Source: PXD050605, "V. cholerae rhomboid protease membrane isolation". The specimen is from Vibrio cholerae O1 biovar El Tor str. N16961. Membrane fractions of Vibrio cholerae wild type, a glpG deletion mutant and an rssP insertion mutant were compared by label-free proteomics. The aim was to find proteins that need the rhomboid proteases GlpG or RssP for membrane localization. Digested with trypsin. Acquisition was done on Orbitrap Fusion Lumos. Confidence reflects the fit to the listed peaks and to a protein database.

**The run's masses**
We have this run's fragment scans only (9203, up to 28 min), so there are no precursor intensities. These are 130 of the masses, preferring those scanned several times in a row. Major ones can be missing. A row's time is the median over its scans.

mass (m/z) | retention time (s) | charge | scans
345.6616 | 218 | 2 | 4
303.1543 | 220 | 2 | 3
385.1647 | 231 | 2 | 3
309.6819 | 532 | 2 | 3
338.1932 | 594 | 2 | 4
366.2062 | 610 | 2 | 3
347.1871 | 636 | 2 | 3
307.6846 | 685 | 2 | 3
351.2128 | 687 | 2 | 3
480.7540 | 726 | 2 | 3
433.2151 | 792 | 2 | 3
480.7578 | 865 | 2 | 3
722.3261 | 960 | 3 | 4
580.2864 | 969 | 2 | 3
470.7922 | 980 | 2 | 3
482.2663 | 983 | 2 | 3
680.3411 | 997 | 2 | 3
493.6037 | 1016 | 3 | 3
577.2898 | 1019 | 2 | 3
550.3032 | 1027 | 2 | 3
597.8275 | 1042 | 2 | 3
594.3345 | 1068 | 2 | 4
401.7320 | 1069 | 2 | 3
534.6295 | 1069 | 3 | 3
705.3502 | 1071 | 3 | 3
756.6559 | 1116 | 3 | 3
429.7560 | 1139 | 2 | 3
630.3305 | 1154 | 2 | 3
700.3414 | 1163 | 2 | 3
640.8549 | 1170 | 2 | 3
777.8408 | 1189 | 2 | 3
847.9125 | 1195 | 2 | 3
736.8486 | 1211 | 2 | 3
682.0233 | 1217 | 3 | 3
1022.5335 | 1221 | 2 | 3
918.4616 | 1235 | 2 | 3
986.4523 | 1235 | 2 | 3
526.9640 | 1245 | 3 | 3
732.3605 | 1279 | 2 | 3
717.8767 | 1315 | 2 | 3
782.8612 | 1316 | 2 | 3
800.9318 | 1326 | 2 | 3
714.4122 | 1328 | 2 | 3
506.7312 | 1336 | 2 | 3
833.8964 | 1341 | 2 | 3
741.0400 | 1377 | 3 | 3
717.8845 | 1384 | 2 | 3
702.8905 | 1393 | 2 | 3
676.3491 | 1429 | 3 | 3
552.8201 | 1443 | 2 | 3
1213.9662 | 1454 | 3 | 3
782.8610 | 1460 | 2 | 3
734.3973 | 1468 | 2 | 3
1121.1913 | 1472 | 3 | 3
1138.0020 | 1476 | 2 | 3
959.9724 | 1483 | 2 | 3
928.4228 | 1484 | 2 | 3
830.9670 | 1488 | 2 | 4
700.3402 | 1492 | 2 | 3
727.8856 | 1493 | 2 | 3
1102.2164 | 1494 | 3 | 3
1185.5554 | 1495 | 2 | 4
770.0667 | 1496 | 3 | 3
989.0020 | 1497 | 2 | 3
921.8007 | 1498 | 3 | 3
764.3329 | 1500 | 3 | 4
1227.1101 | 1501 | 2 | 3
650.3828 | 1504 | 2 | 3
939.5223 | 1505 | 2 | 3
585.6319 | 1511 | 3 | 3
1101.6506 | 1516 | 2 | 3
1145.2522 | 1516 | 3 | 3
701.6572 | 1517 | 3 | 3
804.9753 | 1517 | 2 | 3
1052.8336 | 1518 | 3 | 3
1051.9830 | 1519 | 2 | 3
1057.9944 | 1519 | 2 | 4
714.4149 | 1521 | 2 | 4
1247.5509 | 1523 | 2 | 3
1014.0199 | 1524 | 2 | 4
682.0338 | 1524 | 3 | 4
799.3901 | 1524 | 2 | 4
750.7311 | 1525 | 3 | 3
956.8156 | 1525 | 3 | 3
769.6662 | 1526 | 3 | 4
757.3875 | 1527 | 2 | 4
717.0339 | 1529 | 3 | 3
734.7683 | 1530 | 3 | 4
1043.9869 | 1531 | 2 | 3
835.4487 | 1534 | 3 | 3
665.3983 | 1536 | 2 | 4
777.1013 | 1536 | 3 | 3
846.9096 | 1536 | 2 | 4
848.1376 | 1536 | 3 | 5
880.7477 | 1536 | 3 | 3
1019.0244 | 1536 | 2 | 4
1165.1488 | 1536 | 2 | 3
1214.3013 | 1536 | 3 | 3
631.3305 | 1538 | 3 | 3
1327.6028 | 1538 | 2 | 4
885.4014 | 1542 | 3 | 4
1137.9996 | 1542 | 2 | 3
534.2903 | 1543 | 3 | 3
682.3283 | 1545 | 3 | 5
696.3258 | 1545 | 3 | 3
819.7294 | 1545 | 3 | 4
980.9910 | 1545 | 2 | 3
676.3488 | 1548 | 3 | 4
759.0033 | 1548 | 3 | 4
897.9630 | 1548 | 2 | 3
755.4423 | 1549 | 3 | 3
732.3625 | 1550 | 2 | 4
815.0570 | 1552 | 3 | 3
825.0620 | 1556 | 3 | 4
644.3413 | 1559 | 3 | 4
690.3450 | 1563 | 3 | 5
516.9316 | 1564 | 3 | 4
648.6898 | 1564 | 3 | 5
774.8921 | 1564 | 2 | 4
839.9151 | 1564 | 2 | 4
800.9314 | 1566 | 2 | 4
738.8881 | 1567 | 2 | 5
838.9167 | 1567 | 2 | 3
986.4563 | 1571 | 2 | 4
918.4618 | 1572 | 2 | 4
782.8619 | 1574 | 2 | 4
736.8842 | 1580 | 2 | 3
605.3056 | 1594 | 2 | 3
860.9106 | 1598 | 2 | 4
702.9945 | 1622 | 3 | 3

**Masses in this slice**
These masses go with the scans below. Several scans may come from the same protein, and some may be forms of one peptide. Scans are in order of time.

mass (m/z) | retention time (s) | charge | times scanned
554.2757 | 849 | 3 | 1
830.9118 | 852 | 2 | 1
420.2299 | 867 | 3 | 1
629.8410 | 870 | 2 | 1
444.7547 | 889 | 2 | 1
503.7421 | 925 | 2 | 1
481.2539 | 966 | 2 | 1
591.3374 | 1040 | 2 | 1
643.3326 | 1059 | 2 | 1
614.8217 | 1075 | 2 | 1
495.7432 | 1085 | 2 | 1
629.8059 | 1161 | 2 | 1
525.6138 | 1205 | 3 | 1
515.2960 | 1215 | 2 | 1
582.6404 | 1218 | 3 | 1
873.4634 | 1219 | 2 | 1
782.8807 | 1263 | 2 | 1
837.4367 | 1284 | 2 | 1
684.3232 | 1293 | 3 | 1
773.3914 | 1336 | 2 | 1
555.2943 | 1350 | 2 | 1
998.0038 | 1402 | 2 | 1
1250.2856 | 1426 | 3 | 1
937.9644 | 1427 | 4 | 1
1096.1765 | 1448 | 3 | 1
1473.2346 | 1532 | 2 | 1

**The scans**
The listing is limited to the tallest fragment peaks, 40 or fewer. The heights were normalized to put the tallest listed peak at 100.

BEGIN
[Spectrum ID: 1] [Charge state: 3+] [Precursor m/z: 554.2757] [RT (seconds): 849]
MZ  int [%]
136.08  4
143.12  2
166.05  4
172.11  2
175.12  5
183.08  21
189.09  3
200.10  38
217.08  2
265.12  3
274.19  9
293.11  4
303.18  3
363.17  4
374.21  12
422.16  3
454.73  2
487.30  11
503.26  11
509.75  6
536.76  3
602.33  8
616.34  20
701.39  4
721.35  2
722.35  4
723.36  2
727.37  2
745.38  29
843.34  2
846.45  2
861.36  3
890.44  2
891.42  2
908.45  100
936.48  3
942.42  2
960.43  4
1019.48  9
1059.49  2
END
Sequence: SENDADKTVVVGGDVR - 0.90
Peak identities: 503.26 y5, 274.19 y2, 602.33 y6, 175.12 y1, 701.39 y7, 960.43 b9, 189.09 a2, 861.36 b8, 217.08 b2, 1059.49 b10, 942.42 b9-H2O, 843.34 b8-H2O

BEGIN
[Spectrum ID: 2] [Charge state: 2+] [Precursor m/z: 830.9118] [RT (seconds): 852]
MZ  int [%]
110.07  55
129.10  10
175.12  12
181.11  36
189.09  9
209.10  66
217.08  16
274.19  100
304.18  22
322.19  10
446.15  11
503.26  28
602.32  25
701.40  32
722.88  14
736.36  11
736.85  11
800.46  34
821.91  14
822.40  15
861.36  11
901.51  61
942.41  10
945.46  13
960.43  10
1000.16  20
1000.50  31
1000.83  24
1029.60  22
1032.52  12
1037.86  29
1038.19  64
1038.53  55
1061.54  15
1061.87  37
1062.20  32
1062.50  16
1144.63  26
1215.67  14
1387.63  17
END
Same neutral mass as scan 1, in a different charge state and at about the same time. Recurring here: scan 1's b2, b8, b9, y1, y2, y5, y6 and y7.
Sequence: SENDADKTVVVGGDVR - 0.99
Peak identities: 274.19 y2, 901.51 y9, 800.46 y8, 701.40 y7, 503.26 y5, 1144.63 y11, 602.32 y6, 1029.60 y10, 1387.63 b14, 217.08 b2, 822.40 precursor-NH3^2, 1215.67 y12, 722.88 y14^2, 821.91 precursor-H2O^2, 175.12 y1, 446.15 b4, 861.36 b8, 960.43 b9, 942.41 b9-H2O, 189.09 a2

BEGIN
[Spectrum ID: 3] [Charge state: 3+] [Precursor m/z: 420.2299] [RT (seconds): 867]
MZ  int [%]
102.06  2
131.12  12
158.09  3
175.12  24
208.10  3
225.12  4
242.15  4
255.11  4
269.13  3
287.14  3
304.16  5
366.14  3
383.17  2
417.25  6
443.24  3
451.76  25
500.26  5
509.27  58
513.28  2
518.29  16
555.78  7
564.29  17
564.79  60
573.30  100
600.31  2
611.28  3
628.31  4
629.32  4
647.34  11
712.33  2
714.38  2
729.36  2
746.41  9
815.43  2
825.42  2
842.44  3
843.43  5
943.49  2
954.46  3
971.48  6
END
Sequence: LQDRVETLER - 0.99
Peak identities: 573.30 y9^2, 564.79 y9-NH3^2, 509.27 y8^2, 451.76 y7^2, 175.12 y1, 564.29 y9-H2O^2, 518.29 y4, 647.34 y5, 746.41 y6, 417.25 y3, 304.16 y2, 242.15 b2, 225.12 b2-NH3, 629.32 y5-H2O, 842.44 b7, 158.09 y1-NH3, 287.14 y2-NH3, 443.24 y7-NH3^2, 102.06 imm E, 513.28 b4, 825.42 b7-NH3

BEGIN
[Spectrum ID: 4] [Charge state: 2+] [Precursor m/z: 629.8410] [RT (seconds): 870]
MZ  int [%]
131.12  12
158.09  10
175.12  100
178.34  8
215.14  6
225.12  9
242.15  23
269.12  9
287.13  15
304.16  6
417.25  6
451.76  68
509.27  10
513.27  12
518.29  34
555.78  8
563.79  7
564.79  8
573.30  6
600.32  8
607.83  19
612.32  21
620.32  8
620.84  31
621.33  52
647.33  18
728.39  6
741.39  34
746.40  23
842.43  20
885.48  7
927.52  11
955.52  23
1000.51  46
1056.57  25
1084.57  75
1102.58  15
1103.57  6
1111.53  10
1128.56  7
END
The same neutral mass as scan 3, in a different charge state and at about the same time. Recurring here: that scan's y2, y3, y4, y5, y6, y7^2, y8^2 and y9^2.
Sequence: LQDRVETLER - 0.99
Peak identities: 175.12 y1, 1084.57 b9, 451.76 y7^2, 621.33 precursor-NH3^2, 1000.51 y8-NH3, 518.29 y4, 741.39 b6, 620.84 precursor-H2O^2, 1056.57 a9, 955.52 b8, 746.40 y6, 242.15 b2, 842.43 b7, 647.33 y5, 287.13 y2-NH3, 513.27 b4, 509.27 y8^2, 158.09 y1-NH3, 225.12 b2-NH3, 564.79 y9-NH3^2, 885.48 y7-NH3, 1128.56 y9-NH3, 573.30 y9^2, 417.25 y3, 304.16 y2, 728.39 y6-H2O, 215.14 TL internal

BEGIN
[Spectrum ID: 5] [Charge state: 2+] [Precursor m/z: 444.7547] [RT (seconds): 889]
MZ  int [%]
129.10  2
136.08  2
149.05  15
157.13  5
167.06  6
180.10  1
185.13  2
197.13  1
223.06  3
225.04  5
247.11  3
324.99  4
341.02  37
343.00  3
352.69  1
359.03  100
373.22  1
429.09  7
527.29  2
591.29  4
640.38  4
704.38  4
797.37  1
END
Sequence: AIIM[+15.9949]APTR - 0.55
Peak identities: 157.13 a2, 591.29 y5, 704.38 y6, 640.38 y6-CH4SO, 527.29 y5-CH4SO, 185.13 b2, 373.22 y3, 352.69 y6^2

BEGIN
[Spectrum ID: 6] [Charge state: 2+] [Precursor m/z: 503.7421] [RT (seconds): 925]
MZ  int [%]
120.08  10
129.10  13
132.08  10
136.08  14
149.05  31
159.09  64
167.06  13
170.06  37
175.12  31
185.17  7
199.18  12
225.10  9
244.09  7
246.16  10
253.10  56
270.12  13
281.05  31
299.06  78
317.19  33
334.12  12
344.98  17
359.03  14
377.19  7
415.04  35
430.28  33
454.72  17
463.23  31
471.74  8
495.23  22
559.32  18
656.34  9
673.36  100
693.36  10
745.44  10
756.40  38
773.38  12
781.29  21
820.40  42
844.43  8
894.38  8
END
Sequence: WM[+15.9949]NEIAAR - 0.99
Peak identities: 673.36 y6, 159.09 imm W, 820.40 y7, 756.40 y7-CH4SO, 317.19 y3, 430.28 y4, 175.12 y1, 495.23 precursor-NH3^2, 559.32 y5, 270.12 b2-CH4SO, 334.12 b2, 246.16 y2, 656.34 y6-NH3, 471.74 precursor-CH4SO^2

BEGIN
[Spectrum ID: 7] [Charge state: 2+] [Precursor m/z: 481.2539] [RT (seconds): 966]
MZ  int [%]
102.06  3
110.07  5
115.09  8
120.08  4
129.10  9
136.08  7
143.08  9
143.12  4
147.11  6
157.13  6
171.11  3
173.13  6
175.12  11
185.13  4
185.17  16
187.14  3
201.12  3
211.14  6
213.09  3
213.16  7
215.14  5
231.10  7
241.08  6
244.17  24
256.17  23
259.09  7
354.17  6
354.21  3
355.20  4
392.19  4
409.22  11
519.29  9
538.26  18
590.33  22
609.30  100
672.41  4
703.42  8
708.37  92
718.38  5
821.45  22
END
Sequence: EEIAFQPK - 0.99
Peak identities: 244.17 y2, 590.33 y5, 519.29 y4, 129.10 y1-H2O, 703.42 y6, 259.09 b2, 231.10 a2, 241.08 b2-H2O, 354.17 b3-H2O, 147.11 y1, 120.08 imm F, 355.20 y3-NH3, 354.21 y3-H2O, 102.06 a1

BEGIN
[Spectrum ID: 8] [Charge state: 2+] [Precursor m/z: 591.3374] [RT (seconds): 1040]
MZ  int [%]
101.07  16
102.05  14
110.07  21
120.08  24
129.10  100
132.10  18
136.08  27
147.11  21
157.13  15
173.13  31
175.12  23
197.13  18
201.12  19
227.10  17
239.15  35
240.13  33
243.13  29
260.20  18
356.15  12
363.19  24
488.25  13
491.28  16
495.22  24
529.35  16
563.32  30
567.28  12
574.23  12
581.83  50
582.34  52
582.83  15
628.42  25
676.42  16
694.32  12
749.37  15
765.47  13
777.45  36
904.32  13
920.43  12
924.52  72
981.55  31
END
Sequence: TVDTHVLQLR - 0.99
Peak identities: 173.13 a2, 981.55 y8, 628.42 y5, 175.12 y1, 110.07 imm H, 201.12 b2, 491.28 y8^2, 529.35 y4, 101.07 imm Q, 582.83 precursor-NH3^2, 765.47 y6

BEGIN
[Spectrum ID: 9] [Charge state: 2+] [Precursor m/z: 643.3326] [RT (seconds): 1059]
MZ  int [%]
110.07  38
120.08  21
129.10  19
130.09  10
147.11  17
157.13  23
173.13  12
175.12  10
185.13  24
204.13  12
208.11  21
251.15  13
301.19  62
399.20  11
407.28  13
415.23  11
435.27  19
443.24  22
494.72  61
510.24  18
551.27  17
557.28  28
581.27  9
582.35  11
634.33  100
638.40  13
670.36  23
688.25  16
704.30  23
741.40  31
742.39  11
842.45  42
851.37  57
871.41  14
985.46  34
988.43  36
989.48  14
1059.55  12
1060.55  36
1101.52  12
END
Sequence: QPAFTAINPNGR - 0.90
Peak identities: 634.33 precursor-H2O^2, 842.45 y8, 1060.55 y10, 741.40 y7, 557.28 y5, 670.36 y6, 443.24 y4, 120.08 imm F, 208.11 b2-H2O, 175.12 y1
Probable co-eluting peptide: ALLHFC[+57.0215]ENPGK [z=2] - 147.11 y1, 185.13 b2, 204.13 y2, 301.19 y3, 415.23 y4, 435.27 b4, 704.30 y6, 851.37 y7, 871.41 b7, 985.46 b8, 988.43 y8, 1101.52 y9

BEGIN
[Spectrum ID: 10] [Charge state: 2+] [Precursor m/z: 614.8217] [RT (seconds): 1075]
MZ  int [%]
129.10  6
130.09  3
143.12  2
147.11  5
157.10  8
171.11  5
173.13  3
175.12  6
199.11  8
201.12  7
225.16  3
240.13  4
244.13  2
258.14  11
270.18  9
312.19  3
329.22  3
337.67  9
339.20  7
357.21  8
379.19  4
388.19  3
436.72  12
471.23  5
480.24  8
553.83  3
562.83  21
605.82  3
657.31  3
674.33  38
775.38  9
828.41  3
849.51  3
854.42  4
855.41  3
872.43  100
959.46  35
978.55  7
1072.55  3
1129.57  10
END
Sequence: VGLSPTPC[+57.0215]LER - 0.99
Peak identities: 872.43 y7, 674.33 y5, 959.46 y8, 436.72 y7^2, 258.14 GLS internal, 1129.57 y10, 337.67 y5^2, 775.38 y6, 270.18 b3, 357.21 b4, 199.11 PT internal, 480.24 y8^2, 157.10 b2, 201.12 LS internal, 339.20 b4-H2O, 175.12 y1, 129.10 a2, 171.11 GL internal, 471.23 y8-H2O^2, 379.19 y6-H2O^2, 240.13 GLS-H2O internal, 854.42 y7-H2O, 605.82 precursor-H2O^2, 388.19 y6^2, 173.13 LS-CO internal, 329.22 a4, 1072.55 y9, 657.31 y5-NH3, 855.41 y7-NH3, 143.12 GL-CO internal

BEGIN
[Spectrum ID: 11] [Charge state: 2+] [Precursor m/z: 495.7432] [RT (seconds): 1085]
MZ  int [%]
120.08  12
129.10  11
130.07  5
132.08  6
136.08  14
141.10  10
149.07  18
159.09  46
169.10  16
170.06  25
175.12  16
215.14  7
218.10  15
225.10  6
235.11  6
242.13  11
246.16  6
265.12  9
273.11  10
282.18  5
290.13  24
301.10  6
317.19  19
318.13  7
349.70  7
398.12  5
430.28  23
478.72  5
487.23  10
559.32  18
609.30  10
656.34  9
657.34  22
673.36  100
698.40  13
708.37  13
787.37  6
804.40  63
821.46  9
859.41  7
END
Compared with scan 6, the neutral mass is about 16.00 Da lighter. Shared peaks include that scan's y1, y2, y3, y4, y5 and y6. Shifted by that mass: that scan's b2 to 318.13, y7 to 804.40.
Sequence: WMNEIAAR - 0.99
Peak identities: 673.36 y6, 804.40 y7, 159.09 imm W, 290.13 a2, 430.28 y4, 317.19 y3, 559.32 y5, 175.12 y1, 487.23 precursor-NH3^2, 656.34 y6-NH3, 318.13 b2, 246.16 y2, 787.37 y7-NH3

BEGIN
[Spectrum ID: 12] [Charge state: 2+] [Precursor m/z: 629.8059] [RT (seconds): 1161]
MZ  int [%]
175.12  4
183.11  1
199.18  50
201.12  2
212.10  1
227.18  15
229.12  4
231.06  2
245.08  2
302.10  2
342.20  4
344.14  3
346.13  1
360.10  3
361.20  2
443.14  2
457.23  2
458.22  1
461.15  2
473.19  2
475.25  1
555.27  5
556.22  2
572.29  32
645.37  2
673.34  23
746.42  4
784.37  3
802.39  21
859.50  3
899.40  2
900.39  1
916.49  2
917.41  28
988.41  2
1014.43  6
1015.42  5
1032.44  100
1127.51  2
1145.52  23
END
Sequence: ILDDETPNWR - 0.99
Peak identities: 1032.44 y8, 199.18 a2, 572.29 y4, 917.41 y7, 673.34 y5, 1145.52 y9, 802.39 y6, 227.18 b2, 1014.43 y8-H2O, 555.27 y4-NH3, 1015.42 y8-NH3, 175.12 y1, 342.20 b3, 229.12 LD internal, 784.37 b7, 360.10 DDE internal, 473.19 LDDE internal, 201.12 LD-CO internal, 245.08 DE internal, 1127.51 y9-H2O, 361.20 y2, 231.06 DD internal, 461.15 DDET internal, 457.23 b4, 899.40 y7-H2O, 475.25 y3, 346.13 DET internal, 212.10 PN internal, 458.22 y3-NH3, 900.39 y7-NH3
Probable co-eluting peptide: GDEVLTSGGLVGR [z=2] - 302.10 b3, 645.37 y7, 746.42 y8, 859.50 y9

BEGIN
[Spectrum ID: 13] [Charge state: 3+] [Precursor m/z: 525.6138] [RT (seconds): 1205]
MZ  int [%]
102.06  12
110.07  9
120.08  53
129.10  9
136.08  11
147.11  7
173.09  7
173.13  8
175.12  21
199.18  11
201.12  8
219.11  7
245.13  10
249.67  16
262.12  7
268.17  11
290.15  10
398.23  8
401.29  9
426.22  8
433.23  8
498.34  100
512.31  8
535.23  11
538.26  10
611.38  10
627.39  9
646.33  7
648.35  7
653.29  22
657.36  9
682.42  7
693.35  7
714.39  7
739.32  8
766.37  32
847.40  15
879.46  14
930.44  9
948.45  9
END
Sequence: FNLRDSNTEPLLR - 0.99
Peak identities: 498.34 y4, 120.08 imm F, 175.12 y1, 249.67 y4^2, 847.40 b7, 102.06 imm E, 657.36 y11^2, 627.39 y5, 930.44 b8-H2O, 401.29 y3, 948.45 b8, 646.33 b5, 714.39 y12^2, 262.12 b2

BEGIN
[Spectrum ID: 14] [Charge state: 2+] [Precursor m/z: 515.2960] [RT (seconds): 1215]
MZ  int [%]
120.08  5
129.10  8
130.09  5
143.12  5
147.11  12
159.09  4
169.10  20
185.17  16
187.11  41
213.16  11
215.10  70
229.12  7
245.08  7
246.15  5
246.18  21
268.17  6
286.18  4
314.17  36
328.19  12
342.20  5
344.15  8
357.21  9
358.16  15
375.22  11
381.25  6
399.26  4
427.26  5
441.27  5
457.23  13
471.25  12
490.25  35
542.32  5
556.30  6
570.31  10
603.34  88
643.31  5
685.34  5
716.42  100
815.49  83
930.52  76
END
Sequence: VDVLIDEVK - 0.99
Peak identities: 716.42 y6, 603.34 y5, 815.49 y7, 930.52 y8, 215.10 b2, 187.11 a2, 314.17 b3, 490.25 y4, 246.18 y2, 185.17 VL-CO internal, 358.16 IDE internal, 457.23 IDEV internal, 471.25 LIDE internal, 147.11 y1, 328.19 DVL internal, 375.22 y3, 213.16 VL internal, 357.21 y3-H2O, 344.15 DEV internal, 129.10 y1-H2O, 229.12 ID internal, 245.08 DE internal, 441.27 DVLI internal, 427.26 b4, 342.20 LID internal, 130.09 y1-NH3, 286.18 a3

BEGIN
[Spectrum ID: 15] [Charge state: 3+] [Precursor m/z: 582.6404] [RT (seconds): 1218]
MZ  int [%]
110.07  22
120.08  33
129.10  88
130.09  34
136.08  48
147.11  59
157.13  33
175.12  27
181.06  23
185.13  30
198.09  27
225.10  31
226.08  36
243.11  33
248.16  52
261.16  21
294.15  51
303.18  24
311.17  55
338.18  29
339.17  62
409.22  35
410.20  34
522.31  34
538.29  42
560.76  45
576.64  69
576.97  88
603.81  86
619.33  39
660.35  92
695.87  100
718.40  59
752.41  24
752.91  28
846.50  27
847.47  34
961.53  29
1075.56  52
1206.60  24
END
Sequence: QNIALMNDKVEELTK - 0.99
Peak identities: 695.87 y12^2, 660.35 y11^2, 576.97 precursor-NH3^3, 129.10 y1-H2O, 603.81 y10^2, 576.64 precursor-H2O^3, 339.17 b3-NH3, 718.40 y6, 147.11 y1, 248.16 y2, 1075.56 y9, 538.29 y9^2, 619.33 y5, 226.08 b2-NH3, 409.22 b4-H2O, 130.09 y1-NH3, 522.31 b5-H2O, 410.20 b4-NH3, 243.11 b2, 157.13 IA-CO internal, 225.10 b2-H2O, 185.13 IA internal, 961.53 y8, 338.18 b3-H2O, 752.91 y13^2 isotope, 846.50 y7, 752.41 y13^2, 1206.60 y10

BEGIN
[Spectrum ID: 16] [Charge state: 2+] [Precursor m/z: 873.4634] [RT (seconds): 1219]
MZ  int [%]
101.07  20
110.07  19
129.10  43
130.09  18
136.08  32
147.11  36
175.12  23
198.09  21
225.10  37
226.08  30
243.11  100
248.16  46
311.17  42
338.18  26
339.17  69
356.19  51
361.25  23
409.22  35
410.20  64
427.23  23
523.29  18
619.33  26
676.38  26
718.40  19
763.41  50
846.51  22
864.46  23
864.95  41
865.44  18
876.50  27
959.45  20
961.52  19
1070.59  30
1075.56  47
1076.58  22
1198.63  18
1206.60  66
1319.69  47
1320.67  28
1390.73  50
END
Same neutral mass as scan 15, in a different charge state and at about the same time. The peaks in common include that scan's b2, y1, y2, y5, y6, y8, y9 and y10.
Sequence: QNIALMNDKVEELTK - 0.90
Peak identities: 243.11 b2, 339.17 b3-NH3, 1206.60 y10, 410.20 b4-NH3, 356.19 b3, 1390.73 y12, 1319.69 y11, 1075.56 y9, 248.16 y2, 129.10 y1-H2O, 864.95 precursor-NH3^2, 225.10 b2-H2O, 147.11 y1, 409.22 b4-H2O, 226.08 b2-NH3, 338.18 b3-H2O, 619.33 y5, 427.23 b4, 361.25 y3, 864.46 precursor-H2O^2, 101.07 a1, 961.52 y8, 718.40 y6, 130.09 y1-NH3, 523.29 b5-NH3
Probable co-eluting peptide: APNEKDGGDLVYYQGHISPGIYAR [z=3] - 175.12 y1, 676.38 y6, 763.41 y7, 876.50 y8, 1198.63 y11

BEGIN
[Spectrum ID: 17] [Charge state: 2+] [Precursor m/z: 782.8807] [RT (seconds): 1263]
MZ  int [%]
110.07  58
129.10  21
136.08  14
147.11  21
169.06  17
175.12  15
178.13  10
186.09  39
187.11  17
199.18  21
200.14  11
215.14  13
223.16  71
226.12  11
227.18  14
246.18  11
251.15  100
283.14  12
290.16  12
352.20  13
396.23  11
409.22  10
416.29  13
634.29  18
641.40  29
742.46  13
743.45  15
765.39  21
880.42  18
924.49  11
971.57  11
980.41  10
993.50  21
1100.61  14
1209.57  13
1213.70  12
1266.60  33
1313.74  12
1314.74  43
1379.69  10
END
Sequence: GQLGSELDNEIAYR - 0.99
Peak identities: 186.09 b2, 1266.60 y11, 765.39 y6, 993.50 y8, 880.42 y7, 169.06 b2-NH3, 175.12 y1, 136.08 imm Y, 1209.57 y10, 1379.69 y12, 409.22 y3

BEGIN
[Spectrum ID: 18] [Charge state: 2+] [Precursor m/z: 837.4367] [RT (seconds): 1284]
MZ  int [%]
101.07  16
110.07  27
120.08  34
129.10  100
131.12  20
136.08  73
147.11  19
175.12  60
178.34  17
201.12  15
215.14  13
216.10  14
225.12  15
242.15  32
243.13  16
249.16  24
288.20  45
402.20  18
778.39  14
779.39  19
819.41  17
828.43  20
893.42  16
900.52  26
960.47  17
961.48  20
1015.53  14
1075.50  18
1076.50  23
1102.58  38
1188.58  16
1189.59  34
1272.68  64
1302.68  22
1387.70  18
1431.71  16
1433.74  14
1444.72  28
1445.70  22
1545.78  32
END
Sequence: KTGDGLSDEELQLLR - 0.99
Peak identities: 1272.68 y11, 175.12 y1, 288.20 y2, 1102.58 y9, 1545.78 y14, 1444.72 y13, 900.52 y7, 1387.70 y12, 402.20 b4, 101.07 imm Q

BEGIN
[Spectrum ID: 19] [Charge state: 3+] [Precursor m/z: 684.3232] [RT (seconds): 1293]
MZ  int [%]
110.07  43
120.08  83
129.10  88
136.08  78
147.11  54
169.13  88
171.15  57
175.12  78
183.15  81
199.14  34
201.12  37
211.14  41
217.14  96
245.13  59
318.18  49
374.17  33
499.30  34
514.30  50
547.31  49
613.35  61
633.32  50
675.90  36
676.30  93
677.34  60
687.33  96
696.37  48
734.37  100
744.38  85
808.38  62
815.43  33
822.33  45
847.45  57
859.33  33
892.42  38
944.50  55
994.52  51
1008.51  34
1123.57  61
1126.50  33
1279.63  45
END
Sequence: no reliable match

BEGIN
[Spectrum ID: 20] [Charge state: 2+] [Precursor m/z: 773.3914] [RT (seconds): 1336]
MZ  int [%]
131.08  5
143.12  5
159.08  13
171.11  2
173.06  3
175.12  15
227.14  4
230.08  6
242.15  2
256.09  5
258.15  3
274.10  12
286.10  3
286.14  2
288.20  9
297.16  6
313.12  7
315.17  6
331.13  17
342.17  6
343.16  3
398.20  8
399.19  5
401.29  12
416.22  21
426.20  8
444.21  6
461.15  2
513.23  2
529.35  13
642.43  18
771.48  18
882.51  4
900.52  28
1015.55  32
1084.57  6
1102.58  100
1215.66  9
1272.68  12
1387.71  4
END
Compared with scan 18, the neutral mass is about 128.09 Da lighter. Recurring here: scan 18's y1, y2, y7, y9, y11 and y12. Shifted by that mass: that scan's b4 to 274.10 (b3 here).
Sequence: TGDGLSDEELQLLR - 0.99
Peak identities: 1102.58 y9, 1015.55 y8, 900.52 y7, 416.22 a5, 642.43 y5, 771.48 y6, 331.13 b4, 175.12 y1, 159.08 b2, 529.35 y4, 1272.68 y11, 401.29 y3, 274.10 b3, 1215.66 y10, 288.20 y2, 426.20 b5-H2O, 313.12 b4-H2O, 230.08 GDG internal, 1084.57 y9-H2O, 444.21 b5, 131.08 a2, 256.09 b3-H2O, 143.12 GL-CO internal, 882.51 y7-H2O, 1387.71 y12, 173.06 GD internal, 258.15 GLS internal, 343.16 GDGL internal, 171.11 GL internal, 242.15 LQ internal, 461.15 SDEE internal, 286.14 DGL internal, 513.23 b6-H2O

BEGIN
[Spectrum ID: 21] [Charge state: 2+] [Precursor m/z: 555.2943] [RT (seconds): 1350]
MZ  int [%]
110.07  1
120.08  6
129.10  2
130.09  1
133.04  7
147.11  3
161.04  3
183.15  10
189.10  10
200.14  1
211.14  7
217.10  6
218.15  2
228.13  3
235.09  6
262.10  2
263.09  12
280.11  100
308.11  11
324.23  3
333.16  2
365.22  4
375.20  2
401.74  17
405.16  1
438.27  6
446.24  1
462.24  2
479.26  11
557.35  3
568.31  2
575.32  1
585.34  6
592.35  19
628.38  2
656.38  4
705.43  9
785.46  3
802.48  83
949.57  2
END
Sequence: C[+57.0215]FPIINFAK - 0.99
Peak identities: 280.11 a2, 802.48 y7, 592.35 y5, 401.74 y7^2, 308.11 b2, 479.26 y4, 183.15 PI-CO internal, 705.43 y6, 133.04 a1, 211.14 PI internal, 585.34 PIINF internal, 120.08 imm F, 438.27 PIIN internal, 656.38 PIINFA internal, 365.22 y3, 324.23 PII internal, 785.46 y7-NH3, 147.11 y1, 228.13 IN internal, 218.15 y2, 375.20 INF internal, 333.16 NFA internal, 129.10 y1-H2O, 462.24 y4-NH3, 405.16 b3, 446.24 INFA internal, 200.14 y2-H2O, 130.09 y1-NH3, 575.32 y5-NH3

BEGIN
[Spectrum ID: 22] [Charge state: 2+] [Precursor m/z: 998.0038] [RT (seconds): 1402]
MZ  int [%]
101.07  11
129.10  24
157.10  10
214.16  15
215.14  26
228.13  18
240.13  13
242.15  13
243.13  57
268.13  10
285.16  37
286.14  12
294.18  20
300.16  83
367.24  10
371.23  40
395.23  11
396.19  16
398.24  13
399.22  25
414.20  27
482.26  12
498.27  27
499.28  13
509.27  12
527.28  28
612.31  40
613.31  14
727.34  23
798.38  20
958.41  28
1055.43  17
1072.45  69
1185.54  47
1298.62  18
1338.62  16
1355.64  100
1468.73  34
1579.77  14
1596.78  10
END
Sequence: IEGVQIGLINC[+57.0215]ADNGFFK - 0.50; alternatively IEGVQIGLLNC[+57.0215]ADNGFFK - 0.50
I/L variants: identical fragment masses.
Peak identities (top candidate): 1355.64 y12, 300.16 b3, 1072.45 y9, 243.13 b2, 1185.54 y10, 371.23 a4, 612.31 y5, 285.16 GVQ internal, 1468.73 y13, 527.28 b5, 958.41 y8, 414.20 EGVQ internal, 498.27 y4, 215.14 a2, 399.22 b4, 129.10 y1-H2O, 727.34 y6, 294.18 y2, 798.38 y7, 228.13 VQ internal, 1298.62 y11, 1055.43 y9-NH3, 1338.62 y12-NH3, 214.16 QI-CO internal, 1579.77 y14-NH3, 242.15 QI internal, 499.28 a5, 398.24 GVQI internal, 286.14 EGV internal, 509.27 b5-H2O, 101.07 imm Q, 157.10 GV internal, 1596.78 y14, 268.13 EGV-H2O internal

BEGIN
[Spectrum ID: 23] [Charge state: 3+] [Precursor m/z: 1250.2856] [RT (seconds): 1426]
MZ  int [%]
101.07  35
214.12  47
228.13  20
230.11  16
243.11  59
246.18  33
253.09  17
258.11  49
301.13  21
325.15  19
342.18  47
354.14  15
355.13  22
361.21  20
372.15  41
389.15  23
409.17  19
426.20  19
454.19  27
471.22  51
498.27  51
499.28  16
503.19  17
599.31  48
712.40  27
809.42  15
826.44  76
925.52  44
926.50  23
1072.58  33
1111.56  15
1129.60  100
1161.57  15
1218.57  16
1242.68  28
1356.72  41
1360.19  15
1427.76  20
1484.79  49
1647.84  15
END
Sequence: VNQEMTGASLGLLNWNTGNTYGANLGFVNLTHDVK - 0.99
Peak identities: 1129.60 y10, 826.44 y7, 243.11 NQ internal, 471.22 b4, 498.27 y4, 1484.79 y14, 258.11 QE internal, 599.31 y5, 342.18 b3, 214.12 b2, 925.52 y8, 372.15 NQE internal, 1356.72 y12, 101.07 imm Q, 246.18 y2, 1072.58 y9, 1242.68 y11, 712.40 y6, 454.19 b4-NH3, 389.15 QEM internal, 301.13 NW internal, 1427.76 y13, 361.21 y3, 228.13 LN internal, 325.15 b3-NH3, 503.19 NQEM internal, 253.09 HD internal, 230.11 TGA internal, 354.14 THD internal, 1647.84 y15, 809.42 y7-NH3

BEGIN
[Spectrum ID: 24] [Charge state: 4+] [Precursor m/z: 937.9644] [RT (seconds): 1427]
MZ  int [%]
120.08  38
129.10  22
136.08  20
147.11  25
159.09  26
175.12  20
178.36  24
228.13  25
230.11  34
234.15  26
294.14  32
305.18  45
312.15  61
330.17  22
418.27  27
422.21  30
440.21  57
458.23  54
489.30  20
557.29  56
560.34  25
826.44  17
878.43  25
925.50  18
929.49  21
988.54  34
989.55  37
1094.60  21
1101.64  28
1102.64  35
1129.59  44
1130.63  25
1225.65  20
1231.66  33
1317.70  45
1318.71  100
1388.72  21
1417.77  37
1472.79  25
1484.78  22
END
The same neutral mass as scan 23, at another charge and at about the same time. Shared peaks include scan 23's y7, y8, y10 and y14.
Sequence: VNQEMTGASLGLLNWNTGNTYGANLGFVNLTHDVK - 0.60
Peak identities: 1129.59 y10, 120.08 imm F, 159.09 imm W, 147.11 y1, 129.10 y1-H2O, 1484.78 y14, 1225.65 y11-NH3, 136.08 imm Y, 925.50 y8, 826.44 y7

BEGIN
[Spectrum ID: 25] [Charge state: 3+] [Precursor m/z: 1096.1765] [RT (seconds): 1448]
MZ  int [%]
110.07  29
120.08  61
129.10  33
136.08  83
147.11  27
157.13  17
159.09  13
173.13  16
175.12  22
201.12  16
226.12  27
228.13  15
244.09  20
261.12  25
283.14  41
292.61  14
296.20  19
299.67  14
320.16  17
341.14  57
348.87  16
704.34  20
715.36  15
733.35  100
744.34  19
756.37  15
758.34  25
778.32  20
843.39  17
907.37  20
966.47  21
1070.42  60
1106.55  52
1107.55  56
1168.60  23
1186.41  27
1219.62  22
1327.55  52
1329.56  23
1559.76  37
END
Sequence: not identified

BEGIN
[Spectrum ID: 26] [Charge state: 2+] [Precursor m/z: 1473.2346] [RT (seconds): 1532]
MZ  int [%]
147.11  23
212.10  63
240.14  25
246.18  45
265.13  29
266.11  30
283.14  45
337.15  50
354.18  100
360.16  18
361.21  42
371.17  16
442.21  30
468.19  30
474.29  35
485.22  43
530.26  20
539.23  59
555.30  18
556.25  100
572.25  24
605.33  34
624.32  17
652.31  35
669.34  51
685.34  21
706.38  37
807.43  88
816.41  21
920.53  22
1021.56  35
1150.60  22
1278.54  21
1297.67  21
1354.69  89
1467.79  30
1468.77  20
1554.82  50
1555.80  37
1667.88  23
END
Sequence: none found

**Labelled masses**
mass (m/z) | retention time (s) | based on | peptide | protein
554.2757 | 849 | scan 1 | SENDADKTVVVGGDVR | rfbB
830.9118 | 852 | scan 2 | SENDADKTVVVGGDVR | rfbB
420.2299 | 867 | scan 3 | LQDRVETLER | Phage shock protein B (Q9KRG5)
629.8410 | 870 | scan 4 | LQDRVETLER | Phage shock protein B (Q9KRG5)
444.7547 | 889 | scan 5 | AIIM[+15.9949]APTR (uncertain) | rhlB, if the peptide is right
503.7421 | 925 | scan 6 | WM[+15.9949]NEIAAR | Glutathione S-transferase, putative (Q9KM05)
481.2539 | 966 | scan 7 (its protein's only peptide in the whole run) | EEIAFQPK | galK (rests on one peptide)
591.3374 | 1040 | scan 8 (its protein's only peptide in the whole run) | TVDTHVLQLR | vxrB (rests on one peptide)
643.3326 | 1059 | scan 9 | QPAFTAINPNGR | Glutathione S-transferase, putative (Q9KM05)
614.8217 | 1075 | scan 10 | VGLSPTPC[+57.0215]LER | Leucine-responsive regulatory protein (Q9KQU4)
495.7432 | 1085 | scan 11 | WMNEIAAR | Glutathione S-transferase, putative (Q9KM05)
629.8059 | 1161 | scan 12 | ILDDETPNWR | Phage shock protein B (Q9KRG5)
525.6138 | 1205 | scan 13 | FNLRDSNTEPLLR | rfbB
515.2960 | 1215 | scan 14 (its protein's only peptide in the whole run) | VDVLIDEVK | GTPase (Q9KNB7) (rests on one peptide)
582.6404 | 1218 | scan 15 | QNIALMNDKVEELTK | rfbB
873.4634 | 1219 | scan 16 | QNIALMNDKVEELTK | rfbB
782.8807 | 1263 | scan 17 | GQLGSELDNEIAYR | rfbB
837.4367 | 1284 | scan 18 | KTGDGLSDEELQLLR | Phage shock protein B (Q9KRG5)
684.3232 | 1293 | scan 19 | unknown | -
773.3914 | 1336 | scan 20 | TGDGLSDEELQLLR | Phage shock protein B (Q9KRG5)
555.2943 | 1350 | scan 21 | C[+57.0215]FPIINFAK | PhaC PHA synthase (Q9KNR9)
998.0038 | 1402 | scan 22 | IEGVQIGLINC[+57.0215]ADNGFFK (I or L uncertain) | PhaC PHA synthase (Q9KNR9)
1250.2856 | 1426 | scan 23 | VNQEMTGASLGLLNWNTGNTYGANLGFVNLTHDVK | PhaC PHA synthase (Q9KNR9)
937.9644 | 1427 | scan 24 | VNQEMTGASLGLLNWNTGNTYGANLGFVNLTHDVK (uncertain) | PhaC PHA synthase (Q9KNR9), if the peptide is right
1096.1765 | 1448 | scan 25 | unknown | -
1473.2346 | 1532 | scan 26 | unknown | -

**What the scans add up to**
- Scans 1, 2, 13, 15, 16 and 17: 4 peptides of Phosphomannomutase (rfbB, Q06951). These scans cover residues 14-27, 38-53, 423-435 and 442-456 of its 463 residues.
- Scans 3, 4, 12, 18 and 20: 4 peptides of Phage shock protein B (VC_1677, Q9KRG5). These scans cover residues 31-45 and 54-73 of its 77 residues.
- Scans 6, 9 and 11: 2 peptides of Glutathione S-transferase, putative (VC_A0584, Q9KM05). These scans cover residues 40-51 and 185-192 of its 222 residues.
- Scans 21, 22 and 23: 3 peptides of PhaC PHA synthase (VC_2662, Q9KNR9). These scans cover residues 91-125 and 165-191 of its 191 residues. Scan 24 may belong here too.